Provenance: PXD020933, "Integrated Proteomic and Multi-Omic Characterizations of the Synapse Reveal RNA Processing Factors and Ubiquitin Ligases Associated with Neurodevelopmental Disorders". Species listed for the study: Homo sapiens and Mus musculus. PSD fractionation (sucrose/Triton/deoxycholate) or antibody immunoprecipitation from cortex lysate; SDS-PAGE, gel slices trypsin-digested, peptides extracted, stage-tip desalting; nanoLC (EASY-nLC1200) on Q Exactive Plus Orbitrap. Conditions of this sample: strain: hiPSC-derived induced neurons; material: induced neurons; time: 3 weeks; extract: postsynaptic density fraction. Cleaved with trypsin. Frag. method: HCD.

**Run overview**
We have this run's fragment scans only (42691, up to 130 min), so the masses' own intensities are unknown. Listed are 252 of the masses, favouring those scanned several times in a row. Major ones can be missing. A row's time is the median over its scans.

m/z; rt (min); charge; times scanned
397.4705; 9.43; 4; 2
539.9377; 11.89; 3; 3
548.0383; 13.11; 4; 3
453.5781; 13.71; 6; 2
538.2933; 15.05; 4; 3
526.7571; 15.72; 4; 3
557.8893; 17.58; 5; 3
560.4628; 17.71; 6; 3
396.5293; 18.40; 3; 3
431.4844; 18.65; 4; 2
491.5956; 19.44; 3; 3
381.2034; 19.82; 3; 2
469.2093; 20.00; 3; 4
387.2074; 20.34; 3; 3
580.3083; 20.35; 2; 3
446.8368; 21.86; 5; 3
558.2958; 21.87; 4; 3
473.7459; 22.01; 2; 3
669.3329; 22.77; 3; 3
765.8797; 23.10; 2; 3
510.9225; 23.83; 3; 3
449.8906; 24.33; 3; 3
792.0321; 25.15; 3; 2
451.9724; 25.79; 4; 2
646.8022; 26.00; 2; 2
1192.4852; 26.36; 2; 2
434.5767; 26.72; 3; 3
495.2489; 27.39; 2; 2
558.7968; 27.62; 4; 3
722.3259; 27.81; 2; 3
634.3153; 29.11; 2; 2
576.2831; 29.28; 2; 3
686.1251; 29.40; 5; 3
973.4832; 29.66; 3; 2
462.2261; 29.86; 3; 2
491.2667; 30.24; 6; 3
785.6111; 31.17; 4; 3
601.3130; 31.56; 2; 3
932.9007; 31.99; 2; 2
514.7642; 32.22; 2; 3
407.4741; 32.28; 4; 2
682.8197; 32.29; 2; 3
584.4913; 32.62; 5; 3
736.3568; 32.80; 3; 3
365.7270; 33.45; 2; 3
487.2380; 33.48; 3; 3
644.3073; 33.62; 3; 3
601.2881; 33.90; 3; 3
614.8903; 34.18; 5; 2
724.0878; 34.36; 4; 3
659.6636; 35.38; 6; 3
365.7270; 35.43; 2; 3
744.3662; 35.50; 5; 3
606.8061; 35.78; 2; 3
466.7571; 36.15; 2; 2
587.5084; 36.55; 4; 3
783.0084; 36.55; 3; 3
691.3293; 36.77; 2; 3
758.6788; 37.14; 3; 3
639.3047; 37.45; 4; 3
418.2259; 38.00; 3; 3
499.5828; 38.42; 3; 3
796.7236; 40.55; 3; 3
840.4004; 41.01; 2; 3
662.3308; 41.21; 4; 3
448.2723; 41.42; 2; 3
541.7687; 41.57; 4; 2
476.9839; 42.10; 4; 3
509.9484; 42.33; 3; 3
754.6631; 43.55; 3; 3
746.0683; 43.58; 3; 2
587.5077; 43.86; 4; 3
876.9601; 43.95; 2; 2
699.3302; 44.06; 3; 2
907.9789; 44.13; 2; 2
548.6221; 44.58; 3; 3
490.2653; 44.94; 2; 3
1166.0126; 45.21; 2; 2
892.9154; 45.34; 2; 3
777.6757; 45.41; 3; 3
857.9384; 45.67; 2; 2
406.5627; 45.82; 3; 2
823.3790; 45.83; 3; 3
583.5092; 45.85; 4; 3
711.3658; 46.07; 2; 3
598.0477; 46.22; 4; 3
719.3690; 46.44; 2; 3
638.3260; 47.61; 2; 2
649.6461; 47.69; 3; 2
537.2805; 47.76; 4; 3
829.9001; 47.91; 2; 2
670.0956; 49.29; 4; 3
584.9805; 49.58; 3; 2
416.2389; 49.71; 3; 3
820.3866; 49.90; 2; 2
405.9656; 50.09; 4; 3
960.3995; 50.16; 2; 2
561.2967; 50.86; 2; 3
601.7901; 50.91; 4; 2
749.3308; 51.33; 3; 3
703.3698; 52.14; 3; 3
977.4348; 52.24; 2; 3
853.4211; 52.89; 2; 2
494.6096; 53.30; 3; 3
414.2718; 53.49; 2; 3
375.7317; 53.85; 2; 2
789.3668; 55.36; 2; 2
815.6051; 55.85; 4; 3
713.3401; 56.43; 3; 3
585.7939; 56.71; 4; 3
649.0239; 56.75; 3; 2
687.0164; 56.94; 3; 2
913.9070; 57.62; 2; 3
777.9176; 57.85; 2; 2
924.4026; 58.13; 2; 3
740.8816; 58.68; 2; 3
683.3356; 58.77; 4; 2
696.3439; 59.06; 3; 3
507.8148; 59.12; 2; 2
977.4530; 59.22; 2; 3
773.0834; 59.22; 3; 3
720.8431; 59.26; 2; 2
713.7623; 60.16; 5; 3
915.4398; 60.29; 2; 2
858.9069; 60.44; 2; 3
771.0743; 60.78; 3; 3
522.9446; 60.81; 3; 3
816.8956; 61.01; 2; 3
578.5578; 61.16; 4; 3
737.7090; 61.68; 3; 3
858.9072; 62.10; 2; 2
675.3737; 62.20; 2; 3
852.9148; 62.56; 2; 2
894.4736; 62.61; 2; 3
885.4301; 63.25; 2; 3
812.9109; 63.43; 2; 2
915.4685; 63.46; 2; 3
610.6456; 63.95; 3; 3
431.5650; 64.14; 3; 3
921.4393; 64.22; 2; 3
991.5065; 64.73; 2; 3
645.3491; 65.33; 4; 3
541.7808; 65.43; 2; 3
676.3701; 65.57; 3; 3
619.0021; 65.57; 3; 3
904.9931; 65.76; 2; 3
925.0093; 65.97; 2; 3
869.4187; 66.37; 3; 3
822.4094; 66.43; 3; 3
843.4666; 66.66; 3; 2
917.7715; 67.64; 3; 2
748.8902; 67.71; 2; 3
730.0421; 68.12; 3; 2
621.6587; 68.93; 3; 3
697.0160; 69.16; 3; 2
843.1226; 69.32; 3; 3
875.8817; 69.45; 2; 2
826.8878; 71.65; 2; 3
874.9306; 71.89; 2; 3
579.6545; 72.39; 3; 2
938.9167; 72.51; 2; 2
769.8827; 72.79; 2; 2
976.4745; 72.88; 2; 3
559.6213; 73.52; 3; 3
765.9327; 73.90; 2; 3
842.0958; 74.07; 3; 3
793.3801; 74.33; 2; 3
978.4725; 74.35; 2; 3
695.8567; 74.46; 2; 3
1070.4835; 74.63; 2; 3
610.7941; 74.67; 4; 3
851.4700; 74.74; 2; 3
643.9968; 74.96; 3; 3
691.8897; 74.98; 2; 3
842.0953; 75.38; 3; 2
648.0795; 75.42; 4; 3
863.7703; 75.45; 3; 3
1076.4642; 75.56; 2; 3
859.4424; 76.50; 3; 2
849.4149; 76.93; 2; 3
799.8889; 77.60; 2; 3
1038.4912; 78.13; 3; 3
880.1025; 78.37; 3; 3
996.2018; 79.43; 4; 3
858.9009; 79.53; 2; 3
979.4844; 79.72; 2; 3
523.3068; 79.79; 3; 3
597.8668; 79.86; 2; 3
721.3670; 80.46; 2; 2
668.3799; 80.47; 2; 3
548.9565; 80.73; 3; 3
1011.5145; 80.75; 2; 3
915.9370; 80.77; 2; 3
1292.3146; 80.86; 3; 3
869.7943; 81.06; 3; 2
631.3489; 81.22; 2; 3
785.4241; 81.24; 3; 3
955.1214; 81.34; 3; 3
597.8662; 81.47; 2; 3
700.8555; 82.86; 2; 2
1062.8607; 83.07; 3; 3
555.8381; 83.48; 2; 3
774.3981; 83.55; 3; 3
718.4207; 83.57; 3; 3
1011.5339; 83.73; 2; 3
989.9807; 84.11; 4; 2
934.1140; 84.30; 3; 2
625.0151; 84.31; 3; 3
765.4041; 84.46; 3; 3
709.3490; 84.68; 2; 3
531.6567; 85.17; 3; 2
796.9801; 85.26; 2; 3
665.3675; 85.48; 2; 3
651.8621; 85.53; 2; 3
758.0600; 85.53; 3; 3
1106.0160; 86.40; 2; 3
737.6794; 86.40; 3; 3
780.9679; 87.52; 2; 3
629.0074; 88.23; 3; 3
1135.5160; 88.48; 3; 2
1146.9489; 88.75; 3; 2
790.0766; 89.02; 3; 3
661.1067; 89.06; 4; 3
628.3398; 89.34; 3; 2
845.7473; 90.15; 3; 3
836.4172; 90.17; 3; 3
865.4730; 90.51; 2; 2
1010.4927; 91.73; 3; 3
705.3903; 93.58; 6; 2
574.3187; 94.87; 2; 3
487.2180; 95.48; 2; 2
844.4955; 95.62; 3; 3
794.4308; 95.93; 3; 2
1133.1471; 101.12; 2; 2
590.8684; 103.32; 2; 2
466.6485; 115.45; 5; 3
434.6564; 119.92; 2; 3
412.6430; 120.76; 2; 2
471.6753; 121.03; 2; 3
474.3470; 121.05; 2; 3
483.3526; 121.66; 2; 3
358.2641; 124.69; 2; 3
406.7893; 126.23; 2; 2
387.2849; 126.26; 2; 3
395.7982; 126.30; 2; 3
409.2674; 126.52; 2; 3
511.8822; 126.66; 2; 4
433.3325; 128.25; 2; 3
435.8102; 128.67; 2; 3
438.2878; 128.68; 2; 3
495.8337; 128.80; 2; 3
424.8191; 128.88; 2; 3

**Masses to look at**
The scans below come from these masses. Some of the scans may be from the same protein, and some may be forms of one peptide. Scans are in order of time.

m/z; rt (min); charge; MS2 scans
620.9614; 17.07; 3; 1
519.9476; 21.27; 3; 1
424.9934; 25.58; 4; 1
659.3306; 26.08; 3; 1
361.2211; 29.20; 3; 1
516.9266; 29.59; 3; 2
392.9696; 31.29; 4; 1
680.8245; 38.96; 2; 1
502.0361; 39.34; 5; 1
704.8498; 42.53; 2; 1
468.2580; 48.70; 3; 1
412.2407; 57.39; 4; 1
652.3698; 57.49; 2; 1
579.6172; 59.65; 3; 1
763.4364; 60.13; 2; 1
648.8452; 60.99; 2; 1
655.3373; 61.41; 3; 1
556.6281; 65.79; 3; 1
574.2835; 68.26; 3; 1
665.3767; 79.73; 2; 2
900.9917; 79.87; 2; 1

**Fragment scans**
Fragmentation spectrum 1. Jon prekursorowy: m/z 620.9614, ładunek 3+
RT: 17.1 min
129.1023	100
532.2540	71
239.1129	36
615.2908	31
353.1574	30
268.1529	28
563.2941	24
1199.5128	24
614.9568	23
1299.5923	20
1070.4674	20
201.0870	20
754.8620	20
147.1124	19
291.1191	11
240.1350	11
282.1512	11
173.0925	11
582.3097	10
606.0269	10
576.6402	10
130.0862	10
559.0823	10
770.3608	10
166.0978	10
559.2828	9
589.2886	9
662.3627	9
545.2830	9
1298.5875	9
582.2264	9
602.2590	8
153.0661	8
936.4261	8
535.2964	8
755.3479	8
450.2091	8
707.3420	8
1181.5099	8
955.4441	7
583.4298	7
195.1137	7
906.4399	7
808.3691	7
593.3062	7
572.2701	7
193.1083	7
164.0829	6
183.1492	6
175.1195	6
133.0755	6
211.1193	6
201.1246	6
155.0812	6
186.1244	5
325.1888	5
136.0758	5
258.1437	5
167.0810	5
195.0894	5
Call: HTNPIVEN(+0.98)GQTHPC(+57.02)QK
Match probability: 99%
Source protein: Transportin-3 (TNPO3, Q9Y5L0)
Fragment matches: y1-H2O = 129.1023; y1-NH3 = 130.0862; y1 = 147.1124; a2 = 211.1193; b2 = 239.1129; y2-NH3 = 258.1437; b5²⁺ = 282.1512; NPI internal = 325.1888; b3 = 353.1574; b4 = 450.2091; y4 = 532.2540; a5 = 535.2964; b5-H2O = 545.2830; b5 = 563.2941; parent-H2O³⁺ = 614.9568; parent-NH3³⁺ = 615.2908; b6 = 662.3627; y13²⁺ = 754.8620; y6 = 770.3608; b8 = 906.4399; y8 = 955.4441; y9 = 1070.4674; y10-H2O = 1181.5099; y10 = 1199.5128; y11 = 1298.5875

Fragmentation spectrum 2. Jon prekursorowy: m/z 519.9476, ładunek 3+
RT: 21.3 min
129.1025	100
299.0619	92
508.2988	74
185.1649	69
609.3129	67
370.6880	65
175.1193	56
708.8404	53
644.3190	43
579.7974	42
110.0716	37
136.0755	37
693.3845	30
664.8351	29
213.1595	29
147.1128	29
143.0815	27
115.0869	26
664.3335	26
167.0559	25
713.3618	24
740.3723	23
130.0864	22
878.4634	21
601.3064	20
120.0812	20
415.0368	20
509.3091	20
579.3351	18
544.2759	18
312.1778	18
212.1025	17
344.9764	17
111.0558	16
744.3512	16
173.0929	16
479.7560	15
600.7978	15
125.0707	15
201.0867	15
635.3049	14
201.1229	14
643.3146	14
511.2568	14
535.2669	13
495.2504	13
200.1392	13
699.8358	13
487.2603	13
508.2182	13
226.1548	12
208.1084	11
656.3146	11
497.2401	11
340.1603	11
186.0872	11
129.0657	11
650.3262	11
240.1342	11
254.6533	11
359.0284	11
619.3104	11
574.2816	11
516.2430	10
Call: VLQPNQGQNAPVHR
Match probability: 99%
Source protein: Centriolar coiled-coil protein of 110 kDa (CCP110, O43303)
Fragment matches: H immonium = 110.0716; y1 = 175.1193; a2 = 185.1649; b2 = 213.1595; y4²⁺ = 254.6533; y2 = 312.1778; QPN internal = 340.1603; y9-NH3²⁺ = 495.2504; y4 = 508.2988; y5 = 579.3351; y11-NH3²⁺ = 600.7978; y11²⁺ = 609.3129; y12-NH3²⁺ = 664.8351; y6 = 693.3845; y8 = 878.4634

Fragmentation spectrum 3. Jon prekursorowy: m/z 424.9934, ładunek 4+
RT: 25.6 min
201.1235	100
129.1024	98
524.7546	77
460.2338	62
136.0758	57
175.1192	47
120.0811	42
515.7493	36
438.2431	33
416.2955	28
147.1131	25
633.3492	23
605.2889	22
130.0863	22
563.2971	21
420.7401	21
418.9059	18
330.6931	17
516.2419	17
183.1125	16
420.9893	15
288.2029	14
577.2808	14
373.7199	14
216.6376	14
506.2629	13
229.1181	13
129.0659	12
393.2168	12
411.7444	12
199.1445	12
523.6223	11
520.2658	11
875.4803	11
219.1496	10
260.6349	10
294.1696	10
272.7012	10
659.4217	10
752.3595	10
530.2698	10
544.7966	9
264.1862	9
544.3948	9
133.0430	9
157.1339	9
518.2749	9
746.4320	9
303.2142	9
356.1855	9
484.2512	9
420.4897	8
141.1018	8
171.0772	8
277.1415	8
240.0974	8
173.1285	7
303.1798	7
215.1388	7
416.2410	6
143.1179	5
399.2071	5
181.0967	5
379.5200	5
Call: HRPELIEYDKLRK
Match probability: 99%
Source protein: Alpha-actinin-4 (ACTN4, O43707)
Fragment matches: y1-H2O = 129.1024; y1-NH3 = 130.0863; Y immonium = 136.0758; y1 = 147.1131; b4²⁺ = 260.6349; y4-NH3²⁺ = 264.1862; y4²⁺ = 272.7012; b2-NH3 = 277.1415; b2 = 294.1696; y2 = 303.2142; b6²⁺ = 373.7199; y6²⁺ = 411.7444; y3 = 416.2955; parent-H2O⁴⁺ = 420.4897; parent-NH3⁴⁺ = 420.7401; parent-NH3⁴⁺ isotope = 420.9893; b7²⁺ = 438.2431; b4 = 520.2658; y4 = 544.3948; b9²⁺ = 577.2808; b5 = 633.3492; y5 = 659.4217; b6 = 746.4320; b7 = 875.4803

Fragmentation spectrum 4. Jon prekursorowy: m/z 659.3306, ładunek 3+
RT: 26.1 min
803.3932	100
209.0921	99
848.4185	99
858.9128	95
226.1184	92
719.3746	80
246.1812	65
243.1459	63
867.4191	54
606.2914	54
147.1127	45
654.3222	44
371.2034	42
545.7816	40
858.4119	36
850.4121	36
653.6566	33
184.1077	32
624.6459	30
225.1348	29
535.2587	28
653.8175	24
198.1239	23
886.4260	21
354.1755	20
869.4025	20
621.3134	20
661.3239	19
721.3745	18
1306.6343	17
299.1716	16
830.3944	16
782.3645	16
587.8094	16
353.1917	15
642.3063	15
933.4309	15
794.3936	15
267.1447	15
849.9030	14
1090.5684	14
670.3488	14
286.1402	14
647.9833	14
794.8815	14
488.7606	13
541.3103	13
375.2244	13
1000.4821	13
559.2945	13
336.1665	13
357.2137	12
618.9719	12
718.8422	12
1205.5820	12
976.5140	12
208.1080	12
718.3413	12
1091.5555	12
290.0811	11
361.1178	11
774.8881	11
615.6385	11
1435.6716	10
Call: NKQGLETDNKELAC(+57.02)EVK
Match probability: 99%
Source protein: Myosin-10 (MYH10, P35580)
Fragment matches: y1 = 147.1127; b2-H2O = 225.1348; b2-NH3 = 226.1184; b2 = 243.1459; y2 = 246.1812; C(+57.02)E internal = 290.0811; QGL internal = 299.1716; b3-H2O = 353.1917; b3-NH3 = 354.1755; y3-H2O = 357.2137; AC(+57.02)E internal = 361.1178; b3 = 371.2034; y3 = 375.2244; y8²⁺ = 488.7606; y4 = 535.2587; b5 = 541.3103; y9²⁺ = 545.7816; y5 = 606.2914; y16³⁺ = 621.3134; parent-NH3³⁺ = 653.6566; y11²⁺ = 653.8175; b6 = 670.3488; y12²⁺ = 718.3413; y12²⁺ isotope = 718.8422; y6 = 719.3746; b13²⁺ = 721.3745; y13²⁺ = 774.8881; y14-H2O²⁺ = 794.3936; y14-NH3²⁺ = 794.8815; y14²⁺ = 803.3932; y7 = 848.4185; y15-H2O²⁺ = 858.4119; y15-NH3²⁺ = 858.9128; y15²⁺ = 867.4191; b8-NH3 = 869.4025; b8 = 886.4260; y8 = 976.5140; y10 = 1205.5820; y11 = 1306.6343; y12 = 1435.6716

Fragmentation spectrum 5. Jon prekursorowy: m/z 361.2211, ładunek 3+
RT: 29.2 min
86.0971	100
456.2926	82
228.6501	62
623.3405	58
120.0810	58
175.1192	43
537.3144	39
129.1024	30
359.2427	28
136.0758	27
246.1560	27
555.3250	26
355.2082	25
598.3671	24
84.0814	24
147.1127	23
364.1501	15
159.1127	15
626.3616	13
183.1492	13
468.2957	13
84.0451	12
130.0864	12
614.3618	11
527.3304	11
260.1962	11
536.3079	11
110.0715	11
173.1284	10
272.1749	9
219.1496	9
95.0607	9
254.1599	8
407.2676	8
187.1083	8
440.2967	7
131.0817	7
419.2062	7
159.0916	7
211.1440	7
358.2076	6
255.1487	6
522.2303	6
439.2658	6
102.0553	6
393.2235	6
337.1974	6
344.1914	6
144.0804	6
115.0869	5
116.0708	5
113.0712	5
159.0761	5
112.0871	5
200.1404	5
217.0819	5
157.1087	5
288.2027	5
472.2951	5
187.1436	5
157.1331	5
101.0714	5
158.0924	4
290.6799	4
Call: RPTLSAPLAR
Match probability: 90%
Fragment matches: L/I immonium = 86.0971; R-NH3 immonium = 112.0871; SA-CO internal = 131.0817; y1-H2O = 157.1087; y1-NH3 = 158.0924; SA internal = 159.0761; y1 = 175.1192; PL-CO internal = 183.1492; PL internal = 211.1440; y4²⁺ = 228.6501; y2 = 246.1560; b2 = 254.1599; b3-H2O = 337.1974; b3 = 355.2082; y3 = 359.2427; y4-NH3 = 439.2658; a4 = 440.2967; y4 = 456.2926; b4 = 468.2957; y5 = 527.3304; b5-H2O = 537.3144; b5 = 555.3250; a6 = 598.3671; y6 = 614.3618; b6 = 626.3616

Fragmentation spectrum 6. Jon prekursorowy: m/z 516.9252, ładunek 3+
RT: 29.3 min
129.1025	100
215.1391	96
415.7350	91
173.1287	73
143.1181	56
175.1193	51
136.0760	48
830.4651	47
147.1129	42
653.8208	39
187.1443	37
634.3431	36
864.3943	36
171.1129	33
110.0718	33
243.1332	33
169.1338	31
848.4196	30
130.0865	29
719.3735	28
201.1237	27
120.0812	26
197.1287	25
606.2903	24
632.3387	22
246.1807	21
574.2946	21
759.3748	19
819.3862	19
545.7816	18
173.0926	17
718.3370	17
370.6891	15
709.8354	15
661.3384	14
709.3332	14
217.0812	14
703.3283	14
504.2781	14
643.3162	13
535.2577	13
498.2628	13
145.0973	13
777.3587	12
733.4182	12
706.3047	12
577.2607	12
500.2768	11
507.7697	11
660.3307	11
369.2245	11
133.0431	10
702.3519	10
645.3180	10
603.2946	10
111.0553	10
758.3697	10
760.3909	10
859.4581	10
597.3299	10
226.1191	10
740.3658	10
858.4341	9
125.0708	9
Relative to scan 4, the neutral mass is about 427.22 Da lighter. The peaks in common include that scan's y2, y4, y5, y6, y7, y9²⁺, y11²⁺ and y12²⁺. Moved by the same mass: scan 4's b6 to 243.1332 (b2 here).
Call: LETDNKELAC(+57.02)EVK
Match probability: 99%
Source protein: Myosin-10 (MYH10, P35580)
Fragment matches: y1-H2O = 129.1025; y1-NH3 = 130.0865; C(cam) immonium = 133.0431; y1 = 147.1129; a2 = 215.1391; b2 = 243.1332; y2 = 246.1807; y4 = 535.2577; y9²⁺ = 545.7816; y10²⁺ = 603.2946; y5 = 606.2903; y11²⁺ = 653.8208; y6-NH3 = 702.3519; y12-H2O²⁺ = 709.3332; y12-NH3²⁺ = 709.8354; y12²⁺ = 718.3370; y6 = 719.3735; y7 = 848.4196

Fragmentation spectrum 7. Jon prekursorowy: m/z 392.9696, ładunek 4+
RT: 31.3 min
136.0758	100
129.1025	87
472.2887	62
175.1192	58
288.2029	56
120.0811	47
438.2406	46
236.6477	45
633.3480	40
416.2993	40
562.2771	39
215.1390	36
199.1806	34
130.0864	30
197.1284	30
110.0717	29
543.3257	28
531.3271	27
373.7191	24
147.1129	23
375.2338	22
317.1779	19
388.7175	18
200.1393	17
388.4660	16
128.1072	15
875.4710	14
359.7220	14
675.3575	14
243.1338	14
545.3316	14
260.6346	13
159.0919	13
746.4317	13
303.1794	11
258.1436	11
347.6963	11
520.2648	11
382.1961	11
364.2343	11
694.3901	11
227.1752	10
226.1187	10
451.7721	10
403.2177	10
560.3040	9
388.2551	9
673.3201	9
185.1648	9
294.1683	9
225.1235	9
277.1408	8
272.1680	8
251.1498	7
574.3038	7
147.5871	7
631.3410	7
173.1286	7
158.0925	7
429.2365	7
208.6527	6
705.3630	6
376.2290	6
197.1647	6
Compared with scan 3, this peptide measures about 128.10 Da lighter. Recurring here: scan 3's b2, b4, b4²⁺, b5, b6, b6²⁺, b7 and b7²⁺. Shifted by that mass, divided by the ion's charge: that scan's y2 to 175.1192 (y1 here), y3 to 288.2029 (y2 here), y4 to 416.2993 (y3 here), y4²⁺ to 208.6527 (y3²⁺ here), y5 to 531.3271 (y4 here).
Call: HRPELIEYDKLR
Match probability: 99%
Source protein: Alpha-actinin-4 (ACTN4, O43707)
Fragment matches: H immonium = 110.0717; Y immonium = 136.0758; b2²⁺ = 147.5871; y1-NH3 = 158.0925; y1 = 175.1192; LI-CO internal = 199.1806; y3-NH3²⁺ = 200.1393; y3²⁺ = 208.6527; EL-CO internal = 215.1390; EL-H2O internal = 225.1235; LI internal = 227.1752; EL internal = 243.1338; b4²⁺ = 260.6346; b2-NH3 = 277.1408; y2 = 288.2029; b2 = 294.1683; b5²⁺ = 317.1779; y5²⁺ = 347.6963; b6²⁺ = 373.7191; parent-H2O⁴⁺ = 388.4660; parent-NH3⁴⁺ = 388.7175; y6-H2O²⁺ = 403.2177; y3 = 416.2993; b7-H2O²⁺ = 429.2365; b7²⁺ = 438.2406; b4 = 520.2648; y4 = 531.3271; b5 = 633.3480; y5 = 694.3901; b6 = 746.4317; b7 = 875.4710

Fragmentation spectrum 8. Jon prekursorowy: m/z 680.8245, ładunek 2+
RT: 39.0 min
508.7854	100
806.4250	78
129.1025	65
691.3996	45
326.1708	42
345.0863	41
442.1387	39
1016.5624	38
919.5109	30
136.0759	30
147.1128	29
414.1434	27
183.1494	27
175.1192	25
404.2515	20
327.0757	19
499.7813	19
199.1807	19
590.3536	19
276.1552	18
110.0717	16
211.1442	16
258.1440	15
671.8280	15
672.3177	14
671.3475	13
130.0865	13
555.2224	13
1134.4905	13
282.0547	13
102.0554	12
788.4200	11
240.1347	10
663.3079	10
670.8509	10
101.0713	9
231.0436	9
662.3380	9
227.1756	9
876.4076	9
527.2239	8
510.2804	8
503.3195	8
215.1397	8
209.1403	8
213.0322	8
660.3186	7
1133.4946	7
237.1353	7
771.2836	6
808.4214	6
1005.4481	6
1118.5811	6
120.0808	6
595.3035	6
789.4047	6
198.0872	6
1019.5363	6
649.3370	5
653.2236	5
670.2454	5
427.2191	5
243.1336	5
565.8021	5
Call: C(+39.99)SNPLDTSVKEK
Match probability: 75%
Source protein: CTP synthase 1 (CTPS1, P17812), if the peptide is right
Fragment matches: E immonium = 102.0554; y1-H2O = 129.1025; y1-NH3 = 130.0865; y1 = 147.1128; PL-CO internal = 183.1494; PL internal = 211.1442; b2-H2O = 213.0322; b2 = 231.0436; y2-H2O = 258.1440; y2 = 276.1552; PLD internal = 326.1708; b3-H2O = 327.0757; b3 = 345.0863; y3 = 404.2515; a4 = 414.1434; PLDT internal = 427.2191; b4 = 442.1387; y9-H2O²⁺ = 499.7813; y4 = 503.3195; y9²⁺ = 508.7854; b5 = 555.2224; y10²⁺ = 565.8021; y5 = 590.3536; b6-NH3 = 653.2236; b6 = 670.2454; parent-NH3²⁺ = 672.3177; y6 = 691.3996; y7-H2O = 788.4200; y7-NH3 = 789.4047; y7 = 806.4250; y8 = 919.5109; y9 = 1016.5624

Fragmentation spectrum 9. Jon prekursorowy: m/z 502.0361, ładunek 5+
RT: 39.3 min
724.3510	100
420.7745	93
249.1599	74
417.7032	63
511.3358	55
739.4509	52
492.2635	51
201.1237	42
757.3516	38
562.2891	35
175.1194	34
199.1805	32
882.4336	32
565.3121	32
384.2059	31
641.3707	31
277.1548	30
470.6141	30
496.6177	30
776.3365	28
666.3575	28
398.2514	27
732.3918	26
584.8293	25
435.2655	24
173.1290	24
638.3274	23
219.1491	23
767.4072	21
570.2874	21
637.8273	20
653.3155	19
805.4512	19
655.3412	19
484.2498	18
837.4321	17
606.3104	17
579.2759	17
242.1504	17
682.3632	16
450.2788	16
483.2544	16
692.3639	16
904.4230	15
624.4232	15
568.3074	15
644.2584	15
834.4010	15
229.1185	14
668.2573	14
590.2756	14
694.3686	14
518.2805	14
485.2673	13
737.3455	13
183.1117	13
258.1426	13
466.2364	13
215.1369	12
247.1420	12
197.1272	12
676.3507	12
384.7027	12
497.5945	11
Call: ADMEDLM(+15.99)SSKDDVGKNVHELEK
Match probability: 40%
Other candidates: ADM(+15.99)EDLMSSKDDVGKNVHELEK [20%]
Source protein: Myosin-10 (MYH10, P35580), if the peptide is right
Fragment matches (top candidate): y2-H2O = 258.1426; y4 = 518.2805; y15³⁺ = 562.2891; y10-NH3²⁺ = 568.3074; y5 = 655.3412; y15-NH3²⁺ = 834.4010

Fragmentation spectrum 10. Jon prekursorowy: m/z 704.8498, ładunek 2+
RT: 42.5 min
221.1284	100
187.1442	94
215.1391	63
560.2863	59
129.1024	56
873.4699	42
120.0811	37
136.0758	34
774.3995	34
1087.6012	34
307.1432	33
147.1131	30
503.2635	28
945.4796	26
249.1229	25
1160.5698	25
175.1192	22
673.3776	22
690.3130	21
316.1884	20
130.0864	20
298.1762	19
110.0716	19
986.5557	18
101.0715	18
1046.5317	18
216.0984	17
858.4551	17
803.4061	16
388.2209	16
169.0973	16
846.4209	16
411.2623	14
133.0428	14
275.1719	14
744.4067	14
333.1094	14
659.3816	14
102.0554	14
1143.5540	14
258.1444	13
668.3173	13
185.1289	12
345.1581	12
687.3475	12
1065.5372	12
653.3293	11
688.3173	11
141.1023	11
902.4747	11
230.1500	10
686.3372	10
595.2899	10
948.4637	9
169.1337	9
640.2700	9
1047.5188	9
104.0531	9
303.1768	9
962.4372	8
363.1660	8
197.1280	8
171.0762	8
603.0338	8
Call: TFNTSNALGPVC(+57.02)K
Match probability: 99%
Source protein: Isoform 12 of Sorbin and SH3 domain-containing protein 1 (SORBS1, Q9BX66-12)
Fragment matches: F immonium = 120.0811; y1-H2O = 129.1024; y1-NH3 = 130.0864; C(cam) immonium = 133.0428; y1 = 147.1131; a2 = 221.1284; b2 = 249.1229; y2 = 307.1432; b3-H2O = 345.1581; b3 = 363.1660; y4 = 503.2635; y5 = 560.2863; y6 = 673.3776; y7 = 744.4067; y8 = 858.4551; y9 = 945.4796; y10 = 1046.5317; y11-NH3 = 1143.5540; y11 = 1160.5698

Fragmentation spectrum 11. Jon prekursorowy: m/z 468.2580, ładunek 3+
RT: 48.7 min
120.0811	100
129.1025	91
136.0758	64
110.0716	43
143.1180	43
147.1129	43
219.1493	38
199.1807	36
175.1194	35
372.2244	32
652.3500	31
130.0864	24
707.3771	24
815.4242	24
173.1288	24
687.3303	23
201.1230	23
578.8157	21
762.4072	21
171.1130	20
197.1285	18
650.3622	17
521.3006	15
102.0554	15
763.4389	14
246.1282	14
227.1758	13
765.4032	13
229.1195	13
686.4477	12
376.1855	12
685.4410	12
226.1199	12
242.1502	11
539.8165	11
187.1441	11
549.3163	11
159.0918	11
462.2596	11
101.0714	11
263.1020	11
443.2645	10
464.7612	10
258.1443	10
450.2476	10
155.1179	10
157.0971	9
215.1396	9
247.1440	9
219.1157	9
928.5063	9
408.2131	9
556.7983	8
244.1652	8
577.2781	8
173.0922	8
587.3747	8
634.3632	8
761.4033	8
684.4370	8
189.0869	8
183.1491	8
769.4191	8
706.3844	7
Call: VFDLLKDEAPQK
Match probability: 99%
Source protein: Probable bifunctional dTTP/UTP pyrophosphatase/methyltransferase protein (ASMTL, O95671)
Fragment matches: Q immonium = 101.0714; E immonium = 102.0554; F immonium = 120.0811; y1-H2O = 129.1025; y1-NH3 = 130.0864; y1 = 147.1129; a2 = 219.1493; b2 = 247.1440; y2-NH3 = 258.1443; y3 = 372.2244; FDL internal = 376.1855; y7²⁺ = 408.2131; y4 = 443.2645; parent-H2O³⁺ = 462.2596; y8²⁺ = 464.7612; y9²⁺ = 521.3006; y10²⁺ = 578.8157; y11²⁺ = 652.3500; y6 = 687.3303; y7 = 815.4242; y8 = 928.5063

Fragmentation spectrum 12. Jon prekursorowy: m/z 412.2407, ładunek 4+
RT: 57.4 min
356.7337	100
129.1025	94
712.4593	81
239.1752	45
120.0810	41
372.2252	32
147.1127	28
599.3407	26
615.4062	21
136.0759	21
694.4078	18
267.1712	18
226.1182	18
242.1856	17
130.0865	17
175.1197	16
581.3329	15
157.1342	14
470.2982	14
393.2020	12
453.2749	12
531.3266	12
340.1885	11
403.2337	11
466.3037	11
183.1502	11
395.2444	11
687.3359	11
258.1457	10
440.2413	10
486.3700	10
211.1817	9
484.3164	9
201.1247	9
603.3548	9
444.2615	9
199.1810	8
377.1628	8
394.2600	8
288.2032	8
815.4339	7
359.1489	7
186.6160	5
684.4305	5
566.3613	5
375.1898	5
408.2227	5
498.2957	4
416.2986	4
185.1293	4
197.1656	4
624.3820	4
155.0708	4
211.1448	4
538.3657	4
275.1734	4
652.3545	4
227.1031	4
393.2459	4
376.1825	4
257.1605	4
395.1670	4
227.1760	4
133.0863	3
Call: LKVFDLLKDEAPQK picked at isotope +2
Match probability: 99%
Source protein: Probable bifunctional dTTP/UTP pyrophosphatase/methyltransferase protein (ASMTL, O95671)
Fragment matches: F immonium = 120.0810; y1-H2O = 129.1025; y1-NH3 = 130.0865; y1 = 147.1127; y3²⁺ = 186.6160; b2 = 242.1856; y2-H2O = 257.1605; y2-NH3 = 258.1457; y2 = 275.1734; y3 = 372.2252; y7²⁺ = 408.2227; b8-H2O²⁺ = 470.2982; b5 = 603.3548; y11²⁺ = 652.3545; y6 = 687.3359; y7 = 815.4339

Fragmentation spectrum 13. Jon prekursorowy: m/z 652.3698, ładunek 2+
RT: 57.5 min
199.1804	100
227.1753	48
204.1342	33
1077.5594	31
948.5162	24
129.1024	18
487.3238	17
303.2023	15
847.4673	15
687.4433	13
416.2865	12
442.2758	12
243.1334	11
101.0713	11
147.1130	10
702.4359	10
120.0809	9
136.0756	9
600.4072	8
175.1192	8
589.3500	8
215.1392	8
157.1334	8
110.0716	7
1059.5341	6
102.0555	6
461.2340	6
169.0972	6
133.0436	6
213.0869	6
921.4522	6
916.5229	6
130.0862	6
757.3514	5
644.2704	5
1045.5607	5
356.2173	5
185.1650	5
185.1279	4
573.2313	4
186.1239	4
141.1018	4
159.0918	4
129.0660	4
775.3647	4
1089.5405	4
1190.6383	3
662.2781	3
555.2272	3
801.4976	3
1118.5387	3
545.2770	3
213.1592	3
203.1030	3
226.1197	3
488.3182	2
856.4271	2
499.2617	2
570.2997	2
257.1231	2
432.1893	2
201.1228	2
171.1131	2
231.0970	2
Call: LLETC(+57.02)SIALVGK
Match probability: 99%
Source protein: CTP synthase 1 (CTPS1, P17812)
Fragment matches: E immonium = 102.0555; y1-H2O = 129.1024; y1-NH3 = 130.0862; C(cam) immonium = 133.0436; y1 = 147.1130; IA-CO internal = 157.1334; IA internal = 185.1279; LV-CO internal = 185.1650; y2-H2O = 186.1239; a2 = 199.1804; SI internal = 201.1228; ET-CO internal = 203.1030; y2 = 204.1342; ET-H2O internal = 213.0869; LV internal = 213.1592; LE-CO internal = 215.1392; b2 = 227.1753; ET internal = 231.0970; LE internal = 243.1334; y3 = 303.2023; b3 = 356.2173; y4 = 416.2865; C(+57.02)SIA internal = 432.1893; y5 = 487.3238; y6 = 600.4072; y7 = 687.4433; y8 = 847.4673; y9 = 948.5162; y10 = 1077.5594; y11 = 1190.6383

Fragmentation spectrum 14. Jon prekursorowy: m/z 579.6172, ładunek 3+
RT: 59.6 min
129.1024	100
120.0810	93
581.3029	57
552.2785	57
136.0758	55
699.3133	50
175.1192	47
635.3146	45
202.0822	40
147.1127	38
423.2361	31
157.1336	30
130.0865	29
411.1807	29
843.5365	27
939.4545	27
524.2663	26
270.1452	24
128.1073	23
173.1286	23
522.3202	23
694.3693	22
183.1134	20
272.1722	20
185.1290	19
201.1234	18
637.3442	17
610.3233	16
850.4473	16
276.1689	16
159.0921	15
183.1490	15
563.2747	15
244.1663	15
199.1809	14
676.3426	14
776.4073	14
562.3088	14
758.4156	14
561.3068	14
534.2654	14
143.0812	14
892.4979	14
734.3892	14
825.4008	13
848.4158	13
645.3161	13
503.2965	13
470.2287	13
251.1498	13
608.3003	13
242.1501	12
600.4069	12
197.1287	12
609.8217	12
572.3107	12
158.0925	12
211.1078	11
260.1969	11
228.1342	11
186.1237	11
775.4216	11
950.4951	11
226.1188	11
Call: LC(+57.02)HLLGMNVM(+15.99)EFTR
Match probability: 99%
Source protein: Myosin-10 (MYH10, P35580)
Fragment matches: F immonium = 120.0810; y1-NH3 = 158.0925; y1 = 175.1192; y2 = 276.1689; b3 = 411.1807; y3 = 423.2361; b8²⁺ = 470.2287; b4 = 524.2663; y4-H2O = 534.2654; y4 = 552.2785; y5-CH4SO = 635.3146; b5 = 637.3442; b6 = 694.3693; y5 = 699.3133; b7 = 825.4008; b8 = 939.4545

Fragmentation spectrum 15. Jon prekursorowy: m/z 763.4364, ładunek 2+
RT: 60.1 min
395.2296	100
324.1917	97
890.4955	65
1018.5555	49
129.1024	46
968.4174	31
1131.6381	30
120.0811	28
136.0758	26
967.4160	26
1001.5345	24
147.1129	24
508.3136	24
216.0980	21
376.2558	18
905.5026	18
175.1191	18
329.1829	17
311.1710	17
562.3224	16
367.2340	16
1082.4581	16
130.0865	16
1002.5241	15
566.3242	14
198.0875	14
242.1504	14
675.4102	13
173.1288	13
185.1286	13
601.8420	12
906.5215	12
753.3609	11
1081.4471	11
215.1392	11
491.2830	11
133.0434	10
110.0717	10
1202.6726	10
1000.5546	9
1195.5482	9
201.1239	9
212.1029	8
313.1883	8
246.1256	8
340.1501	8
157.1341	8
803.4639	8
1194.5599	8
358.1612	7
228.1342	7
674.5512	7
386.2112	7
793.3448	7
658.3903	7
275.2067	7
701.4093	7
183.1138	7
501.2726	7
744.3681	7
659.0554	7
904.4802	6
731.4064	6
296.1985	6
Call: (-17.03)-QVLALQSQLADTKK
Match probability: 99%
Source protein: Myosin-10 (MYH10, P35580)
Fragment matches: y1-H2O = 129.1024; y1-NH3 = 130.0865; y1 = 147.1129; LA-CO internal = 157.1341; a2 = 183.1138; LA internal = 185.1286; QS-H2O internal = 198.0875; QS internal = 216.0980; LQ internal = 242.1504; y2 = 275.2067; a3 = 296.1985; LQS-H2O internal = 311.1710; ALQ internal = 313.1883; b3 = 324.1917; LQS internal = 329.1829; a4 = 367.2340; y3 = 376.2558; b4 = 395.2296; y4 = 491.2830; y9-NH3²⁺ = 501.2726; b5 = 508.3136; y5 = 562.3224; y10²⁺ = 566.3242; y11²⁺ = 601.8420; y12²⁺ = 658.3903; y6 = 675.4102; y7 = 803.4639; y8 = 890.4955; y9-NH3 = 1001.5345; y9 = 1018.5555; y10 = 1131.6381; y11 = 1202.6726

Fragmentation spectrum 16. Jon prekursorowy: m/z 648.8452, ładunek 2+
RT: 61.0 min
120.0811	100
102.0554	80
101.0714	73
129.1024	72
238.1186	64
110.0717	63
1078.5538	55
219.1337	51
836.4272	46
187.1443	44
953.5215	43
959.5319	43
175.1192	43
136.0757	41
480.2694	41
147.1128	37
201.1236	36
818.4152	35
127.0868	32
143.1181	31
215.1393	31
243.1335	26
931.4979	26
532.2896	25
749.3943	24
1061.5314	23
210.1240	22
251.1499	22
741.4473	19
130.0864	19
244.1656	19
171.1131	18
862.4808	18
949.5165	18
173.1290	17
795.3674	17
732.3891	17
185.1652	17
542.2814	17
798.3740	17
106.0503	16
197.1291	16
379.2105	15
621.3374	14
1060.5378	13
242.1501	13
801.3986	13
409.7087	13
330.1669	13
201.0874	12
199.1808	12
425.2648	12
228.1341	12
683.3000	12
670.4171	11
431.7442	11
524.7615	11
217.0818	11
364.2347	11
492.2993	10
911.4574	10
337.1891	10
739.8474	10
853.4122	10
Call: QLHLEGASLELS
Match probability: 50%
Other candidates: QLHIEGASLELS [50%]
Source protein: Myosin-10 (MYH10, P35580)
Fragment matches (top candidate): a1 = 101.0714; E immonium = 102.0554; y1 = 106.0503; H immonium = 110.0717; y2-H2O = 201.1236; y2 = 219.1337; b2 = 242.1501; y3-H2O = 330.1669; LHL internal = 364.2347; b3 = 379.2105; b8-H2O²⁺ = 409.7087; b4 = 492.2993; b5 = 621.3374; b7 = 749.3943; b8-H2O = 818.4152; b8 = 836.4272; b9-H2O = 931.4979; b9 = 949.5165; b10-H2O = 1060.5378; b10-NH3 = 1061.5314; b10 = 1078.5538

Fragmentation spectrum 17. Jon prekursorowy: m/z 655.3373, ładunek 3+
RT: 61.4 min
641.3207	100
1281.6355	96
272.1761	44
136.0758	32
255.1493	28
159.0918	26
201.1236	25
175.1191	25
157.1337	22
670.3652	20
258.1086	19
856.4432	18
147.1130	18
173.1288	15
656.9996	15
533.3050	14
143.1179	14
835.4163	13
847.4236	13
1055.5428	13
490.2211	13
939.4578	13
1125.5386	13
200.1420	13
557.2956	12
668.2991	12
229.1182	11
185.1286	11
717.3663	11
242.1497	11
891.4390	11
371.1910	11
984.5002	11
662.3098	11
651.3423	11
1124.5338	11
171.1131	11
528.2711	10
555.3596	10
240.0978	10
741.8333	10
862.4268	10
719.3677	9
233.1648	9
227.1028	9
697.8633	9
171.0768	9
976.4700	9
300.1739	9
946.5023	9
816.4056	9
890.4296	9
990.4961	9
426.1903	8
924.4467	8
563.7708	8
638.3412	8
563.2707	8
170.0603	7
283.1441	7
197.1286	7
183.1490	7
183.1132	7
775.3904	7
Call: ALMQSLNM(+15.99)LVQTEGKER
Match probability: 80%
Other candidates: ALM(+15.99)QSLNMLVQTEGKER [10%]
Source protein: Probable bifunctional dTTP/UTP pyrophosphatase/methyltransferase protein (ASMTL, O95671)
Fragment matches (top candidate): a2 = 157.1337; y1 = 175.1191; b2 = 185.1286; y12²⁺ = 717.3663; y6 = 719.3677; y14-NH3²⁺ = 816.4056; y7 = 847.4236; y15²⁺ = 890.4296; y8 = 946.5023

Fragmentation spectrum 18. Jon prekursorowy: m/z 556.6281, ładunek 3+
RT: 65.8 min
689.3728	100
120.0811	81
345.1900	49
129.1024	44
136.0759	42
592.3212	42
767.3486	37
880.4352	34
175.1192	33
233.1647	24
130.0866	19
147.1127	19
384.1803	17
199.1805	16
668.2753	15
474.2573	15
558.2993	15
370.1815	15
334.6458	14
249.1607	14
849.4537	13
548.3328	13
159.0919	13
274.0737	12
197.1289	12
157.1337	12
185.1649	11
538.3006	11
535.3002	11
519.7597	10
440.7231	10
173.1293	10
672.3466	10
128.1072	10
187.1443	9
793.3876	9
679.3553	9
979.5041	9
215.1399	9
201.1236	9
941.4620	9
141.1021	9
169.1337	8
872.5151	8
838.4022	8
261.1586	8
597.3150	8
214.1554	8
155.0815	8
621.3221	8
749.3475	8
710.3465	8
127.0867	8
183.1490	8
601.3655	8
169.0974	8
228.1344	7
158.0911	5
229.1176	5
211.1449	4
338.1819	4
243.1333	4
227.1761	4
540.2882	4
Call: (+42.01)-LC(+57.02)SAHGVLVPGGFGVR
Match probability: 35%
Source protein: CTP synthase 1 (CTPS1, P17812), if the peptide is right
Fragment matches: F immonium = 120.0811; PG-CO internal = 127.0867; a1 = 128.1072; PG internal = 155.0815; y1-NH3 = 158.0911; VP-CO internal = 169.1337; y1 = 175.1192; VP internal = 197.1289; b6²⁺ = 334.6458; y7²⁺ = 345.1900; b7²⁺ = 384.1803; b8²⁺ = 440.7231; y5 = 535.3002; y6 = 592.3212; b6 = 668.2753; y7-NH3 = 672.3466; y7 = 689.3728; b7-H2O = 749.3475; b7 = 767.3486; b8 = 880.4352; b9 = 979.5041

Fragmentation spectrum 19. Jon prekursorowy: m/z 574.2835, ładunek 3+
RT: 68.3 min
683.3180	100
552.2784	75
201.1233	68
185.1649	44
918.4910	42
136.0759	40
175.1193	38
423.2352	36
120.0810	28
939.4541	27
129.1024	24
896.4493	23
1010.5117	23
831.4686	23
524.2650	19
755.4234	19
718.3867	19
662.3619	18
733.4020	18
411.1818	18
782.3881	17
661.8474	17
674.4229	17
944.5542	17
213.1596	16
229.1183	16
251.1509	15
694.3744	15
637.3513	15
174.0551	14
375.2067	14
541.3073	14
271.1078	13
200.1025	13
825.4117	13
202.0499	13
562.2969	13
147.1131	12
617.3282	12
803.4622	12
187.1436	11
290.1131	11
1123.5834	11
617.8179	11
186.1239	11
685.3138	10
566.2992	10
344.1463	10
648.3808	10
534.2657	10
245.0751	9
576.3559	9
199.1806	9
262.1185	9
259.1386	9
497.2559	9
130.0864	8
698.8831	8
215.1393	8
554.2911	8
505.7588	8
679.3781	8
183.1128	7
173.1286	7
Compared with scan 14, the neutral mass is about 16.00 Da lighter. The peaks in common include that scan's b4, b5, b6, b7, b8, y1, y3 and y4. Shifted by that mass: scan 14's y5 to 683.3180.
Call: LC(+57.02)HLLGMNVMEFTR
Match probability: 99%
Source protein: Myosin-10 (MYH10, P35580)
Fragment matches: F immonium = 120.0810; y1 = 175.1193; y2-NH3 = 259.1386; b3 = 411.1818; y3 = 423.2352; b4 = 524.2650; y4-H2O = 534.2657; y4 = 552.2784; b5 = 637.3513; y5 = 683.3180; b6 = 694.3744; y6 = 782.3881; b7 = 825.4117; b8 = 939.4541

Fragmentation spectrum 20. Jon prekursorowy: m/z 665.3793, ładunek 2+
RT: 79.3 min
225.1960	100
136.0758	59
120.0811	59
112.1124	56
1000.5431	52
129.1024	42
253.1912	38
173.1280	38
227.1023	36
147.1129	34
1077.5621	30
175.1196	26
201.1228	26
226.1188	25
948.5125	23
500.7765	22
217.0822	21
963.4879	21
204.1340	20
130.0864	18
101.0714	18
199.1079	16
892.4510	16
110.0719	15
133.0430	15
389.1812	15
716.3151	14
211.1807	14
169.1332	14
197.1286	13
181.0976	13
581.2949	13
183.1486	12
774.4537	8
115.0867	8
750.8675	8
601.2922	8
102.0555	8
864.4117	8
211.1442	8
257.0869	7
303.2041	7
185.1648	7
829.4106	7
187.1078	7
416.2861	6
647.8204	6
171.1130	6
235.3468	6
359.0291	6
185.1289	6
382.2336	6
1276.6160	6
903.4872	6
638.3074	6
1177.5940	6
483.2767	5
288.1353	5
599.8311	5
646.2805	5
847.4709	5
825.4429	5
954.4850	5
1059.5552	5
Against scan 13, this peptide measures about 26.02 Da heavier. Recurring here: that scan's y1, y2, y3, y4, y8, y9 and y10. Shifted by that mass: scan 13's b2 to 253.1912, b3 to 382.2336.
Call: (+26.02)-LLETC(+57.02)SIALVGK
Match probability: 85%
Source protein: CTP synthase 1 (CTPS1, P17812)
Fragment matches: E immonium = 102.0555; a1 = 112.1124; y1-H2O = 129.1024; y1-NH3 = 130.0864; C(cam) immonium = 133.0430; y1 = 147.1129; y2-NH3 = 187.1078; y2 = 204.1340; a2 = 225.1960; b2 = 253.1912; y3 = 303.2041; b3 = 382.2336; y4 = 416.2861; b4 = 483.2767; y8 = 847.4709; y9 = 948.5125; y10-H2O = 1059.5552; y10 = 1077.5621

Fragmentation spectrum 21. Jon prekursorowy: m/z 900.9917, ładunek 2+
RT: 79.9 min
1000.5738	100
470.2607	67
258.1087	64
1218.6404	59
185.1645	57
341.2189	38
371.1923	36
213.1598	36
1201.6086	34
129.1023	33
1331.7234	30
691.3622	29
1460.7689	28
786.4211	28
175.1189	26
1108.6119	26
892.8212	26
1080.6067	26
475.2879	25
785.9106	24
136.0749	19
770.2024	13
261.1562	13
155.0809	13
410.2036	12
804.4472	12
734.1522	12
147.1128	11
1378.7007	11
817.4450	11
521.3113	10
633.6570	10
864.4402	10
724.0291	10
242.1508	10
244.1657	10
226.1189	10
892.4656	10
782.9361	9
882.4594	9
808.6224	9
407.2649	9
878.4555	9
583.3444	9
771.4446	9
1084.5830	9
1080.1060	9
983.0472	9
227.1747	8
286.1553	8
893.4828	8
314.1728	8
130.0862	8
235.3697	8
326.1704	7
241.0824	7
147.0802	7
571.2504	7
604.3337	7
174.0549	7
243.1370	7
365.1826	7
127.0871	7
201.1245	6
Call: VIQEIW(+31.99)PVLSETLNK
Match probability: 90%
Source protein: Transportin-3 (TNPO3, Q9Y5L0)
Fragment matches: y1-H2O = 129.1023; y1-NH3 = 130.0862; y1 = 147.1128; a2 = 185.1645; LS internal = 201.1245; b2 = 213.1598; IQ internal = 242.1508; QE internal = 258.1087; y2 = 261.1562; b3 = 341.2189; IQE internal = 371.1923; b4 = 470.2607; y4 = 475.2879; b5 = 583.3444; y5 = 604.3337; y6 = 691.3622; y13-H2O²⁺ = 785.9106; y7 = 804.4472; y9 = 1000.5738; y10-NH3 = 1201.6086; y10 = 1218.6404; y11 = 1331.7234; y12 = 1460.7689

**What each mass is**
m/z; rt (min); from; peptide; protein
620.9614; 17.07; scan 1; HTNPIVEN(+0.98)GQTHPC(+57.02)QK; TNPO3
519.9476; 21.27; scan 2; VLQPNQGQNAPVHR; CCP110
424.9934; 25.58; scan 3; HRPELIEYDKLRK; ACTN4
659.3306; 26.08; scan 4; NKQGLETDNKELAC(+57.02)EVK; MYH10
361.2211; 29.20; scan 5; RPTLSAPLAR; -
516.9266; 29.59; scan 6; LETDNKELAC(+57.02)EVK; MYH10
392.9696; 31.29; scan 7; HRPELIEYDKLR; ACTN4
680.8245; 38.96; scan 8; C(+39.99)SNPLDTSVKEK (uncertain); CTPS1, if the peptide is right
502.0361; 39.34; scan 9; ADMEDLM(+15.99)SSKDDVGKNVHELEK (only a guess); MYH10, if the peptide is right
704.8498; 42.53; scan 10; TFNTSNALGPVC(+57.02)K; SORBS1
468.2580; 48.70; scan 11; VFDLLKDEAPQK; ASMTL
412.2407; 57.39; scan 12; LKVFDLLKDEAPQK picked at isotope +2; ASMTL
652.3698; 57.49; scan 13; LLETC(+57.02)SIALVGK; CTPS1
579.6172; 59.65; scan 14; LC(+57.02)HLLGMNVM(+15.99)EFTR; MYH10
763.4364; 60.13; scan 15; (-17.03)-QVLALQSQLADTKK; MYH10
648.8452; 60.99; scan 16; QLHLEGASLELS (I or L uncertain); MYH10
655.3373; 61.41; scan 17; ALMQSLNM(+15.99)LVQTEGKER (site uncertain); ASMTL
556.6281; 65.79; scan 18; (+42.01)-LC(+57.02)SAHGVLVPGGFGVR (only a guess); CTPS1, if the peptide is right
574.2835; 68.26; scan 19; LC(+57.02)HLLGMNVMEFTR; MYH10
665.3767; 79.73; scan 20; (+26.02)-LLETC(+57.02)SIALVGK; CTPS1
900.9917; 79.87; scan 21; VIQEIW(+31.99)PVLSETLNK; TNPO3

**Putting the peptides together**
- Scans 1 and 21: 2 peptides of Transportin-3 (TNPO3, Q9Y5L0). These scans cover residues 621-651 of its 923 residues.
- Scans 3 and 7: 2 peptides of Alpha-actinin-4 (ACTN4, O43707). These scans cover residues 205-217 of its 911 residues.
- Scans 4, 6, 14, 15, 16 and 19: 5 peptides of Myosin-10 (MYH10, P35580). These scans cover residues 381-394, 1225-1241, 1365-1378 and 1945-1956 of its 1976 residues. Scan 9 may belong here too.
- Scans 11, 12 and 17: 3 peptides of Probable bifunctional dTTP/UTP pyrophosphatase/methyltransferase protein (ASMTL, O95671). These scans cover residues 307-320 and 569-585 of its 621 residues.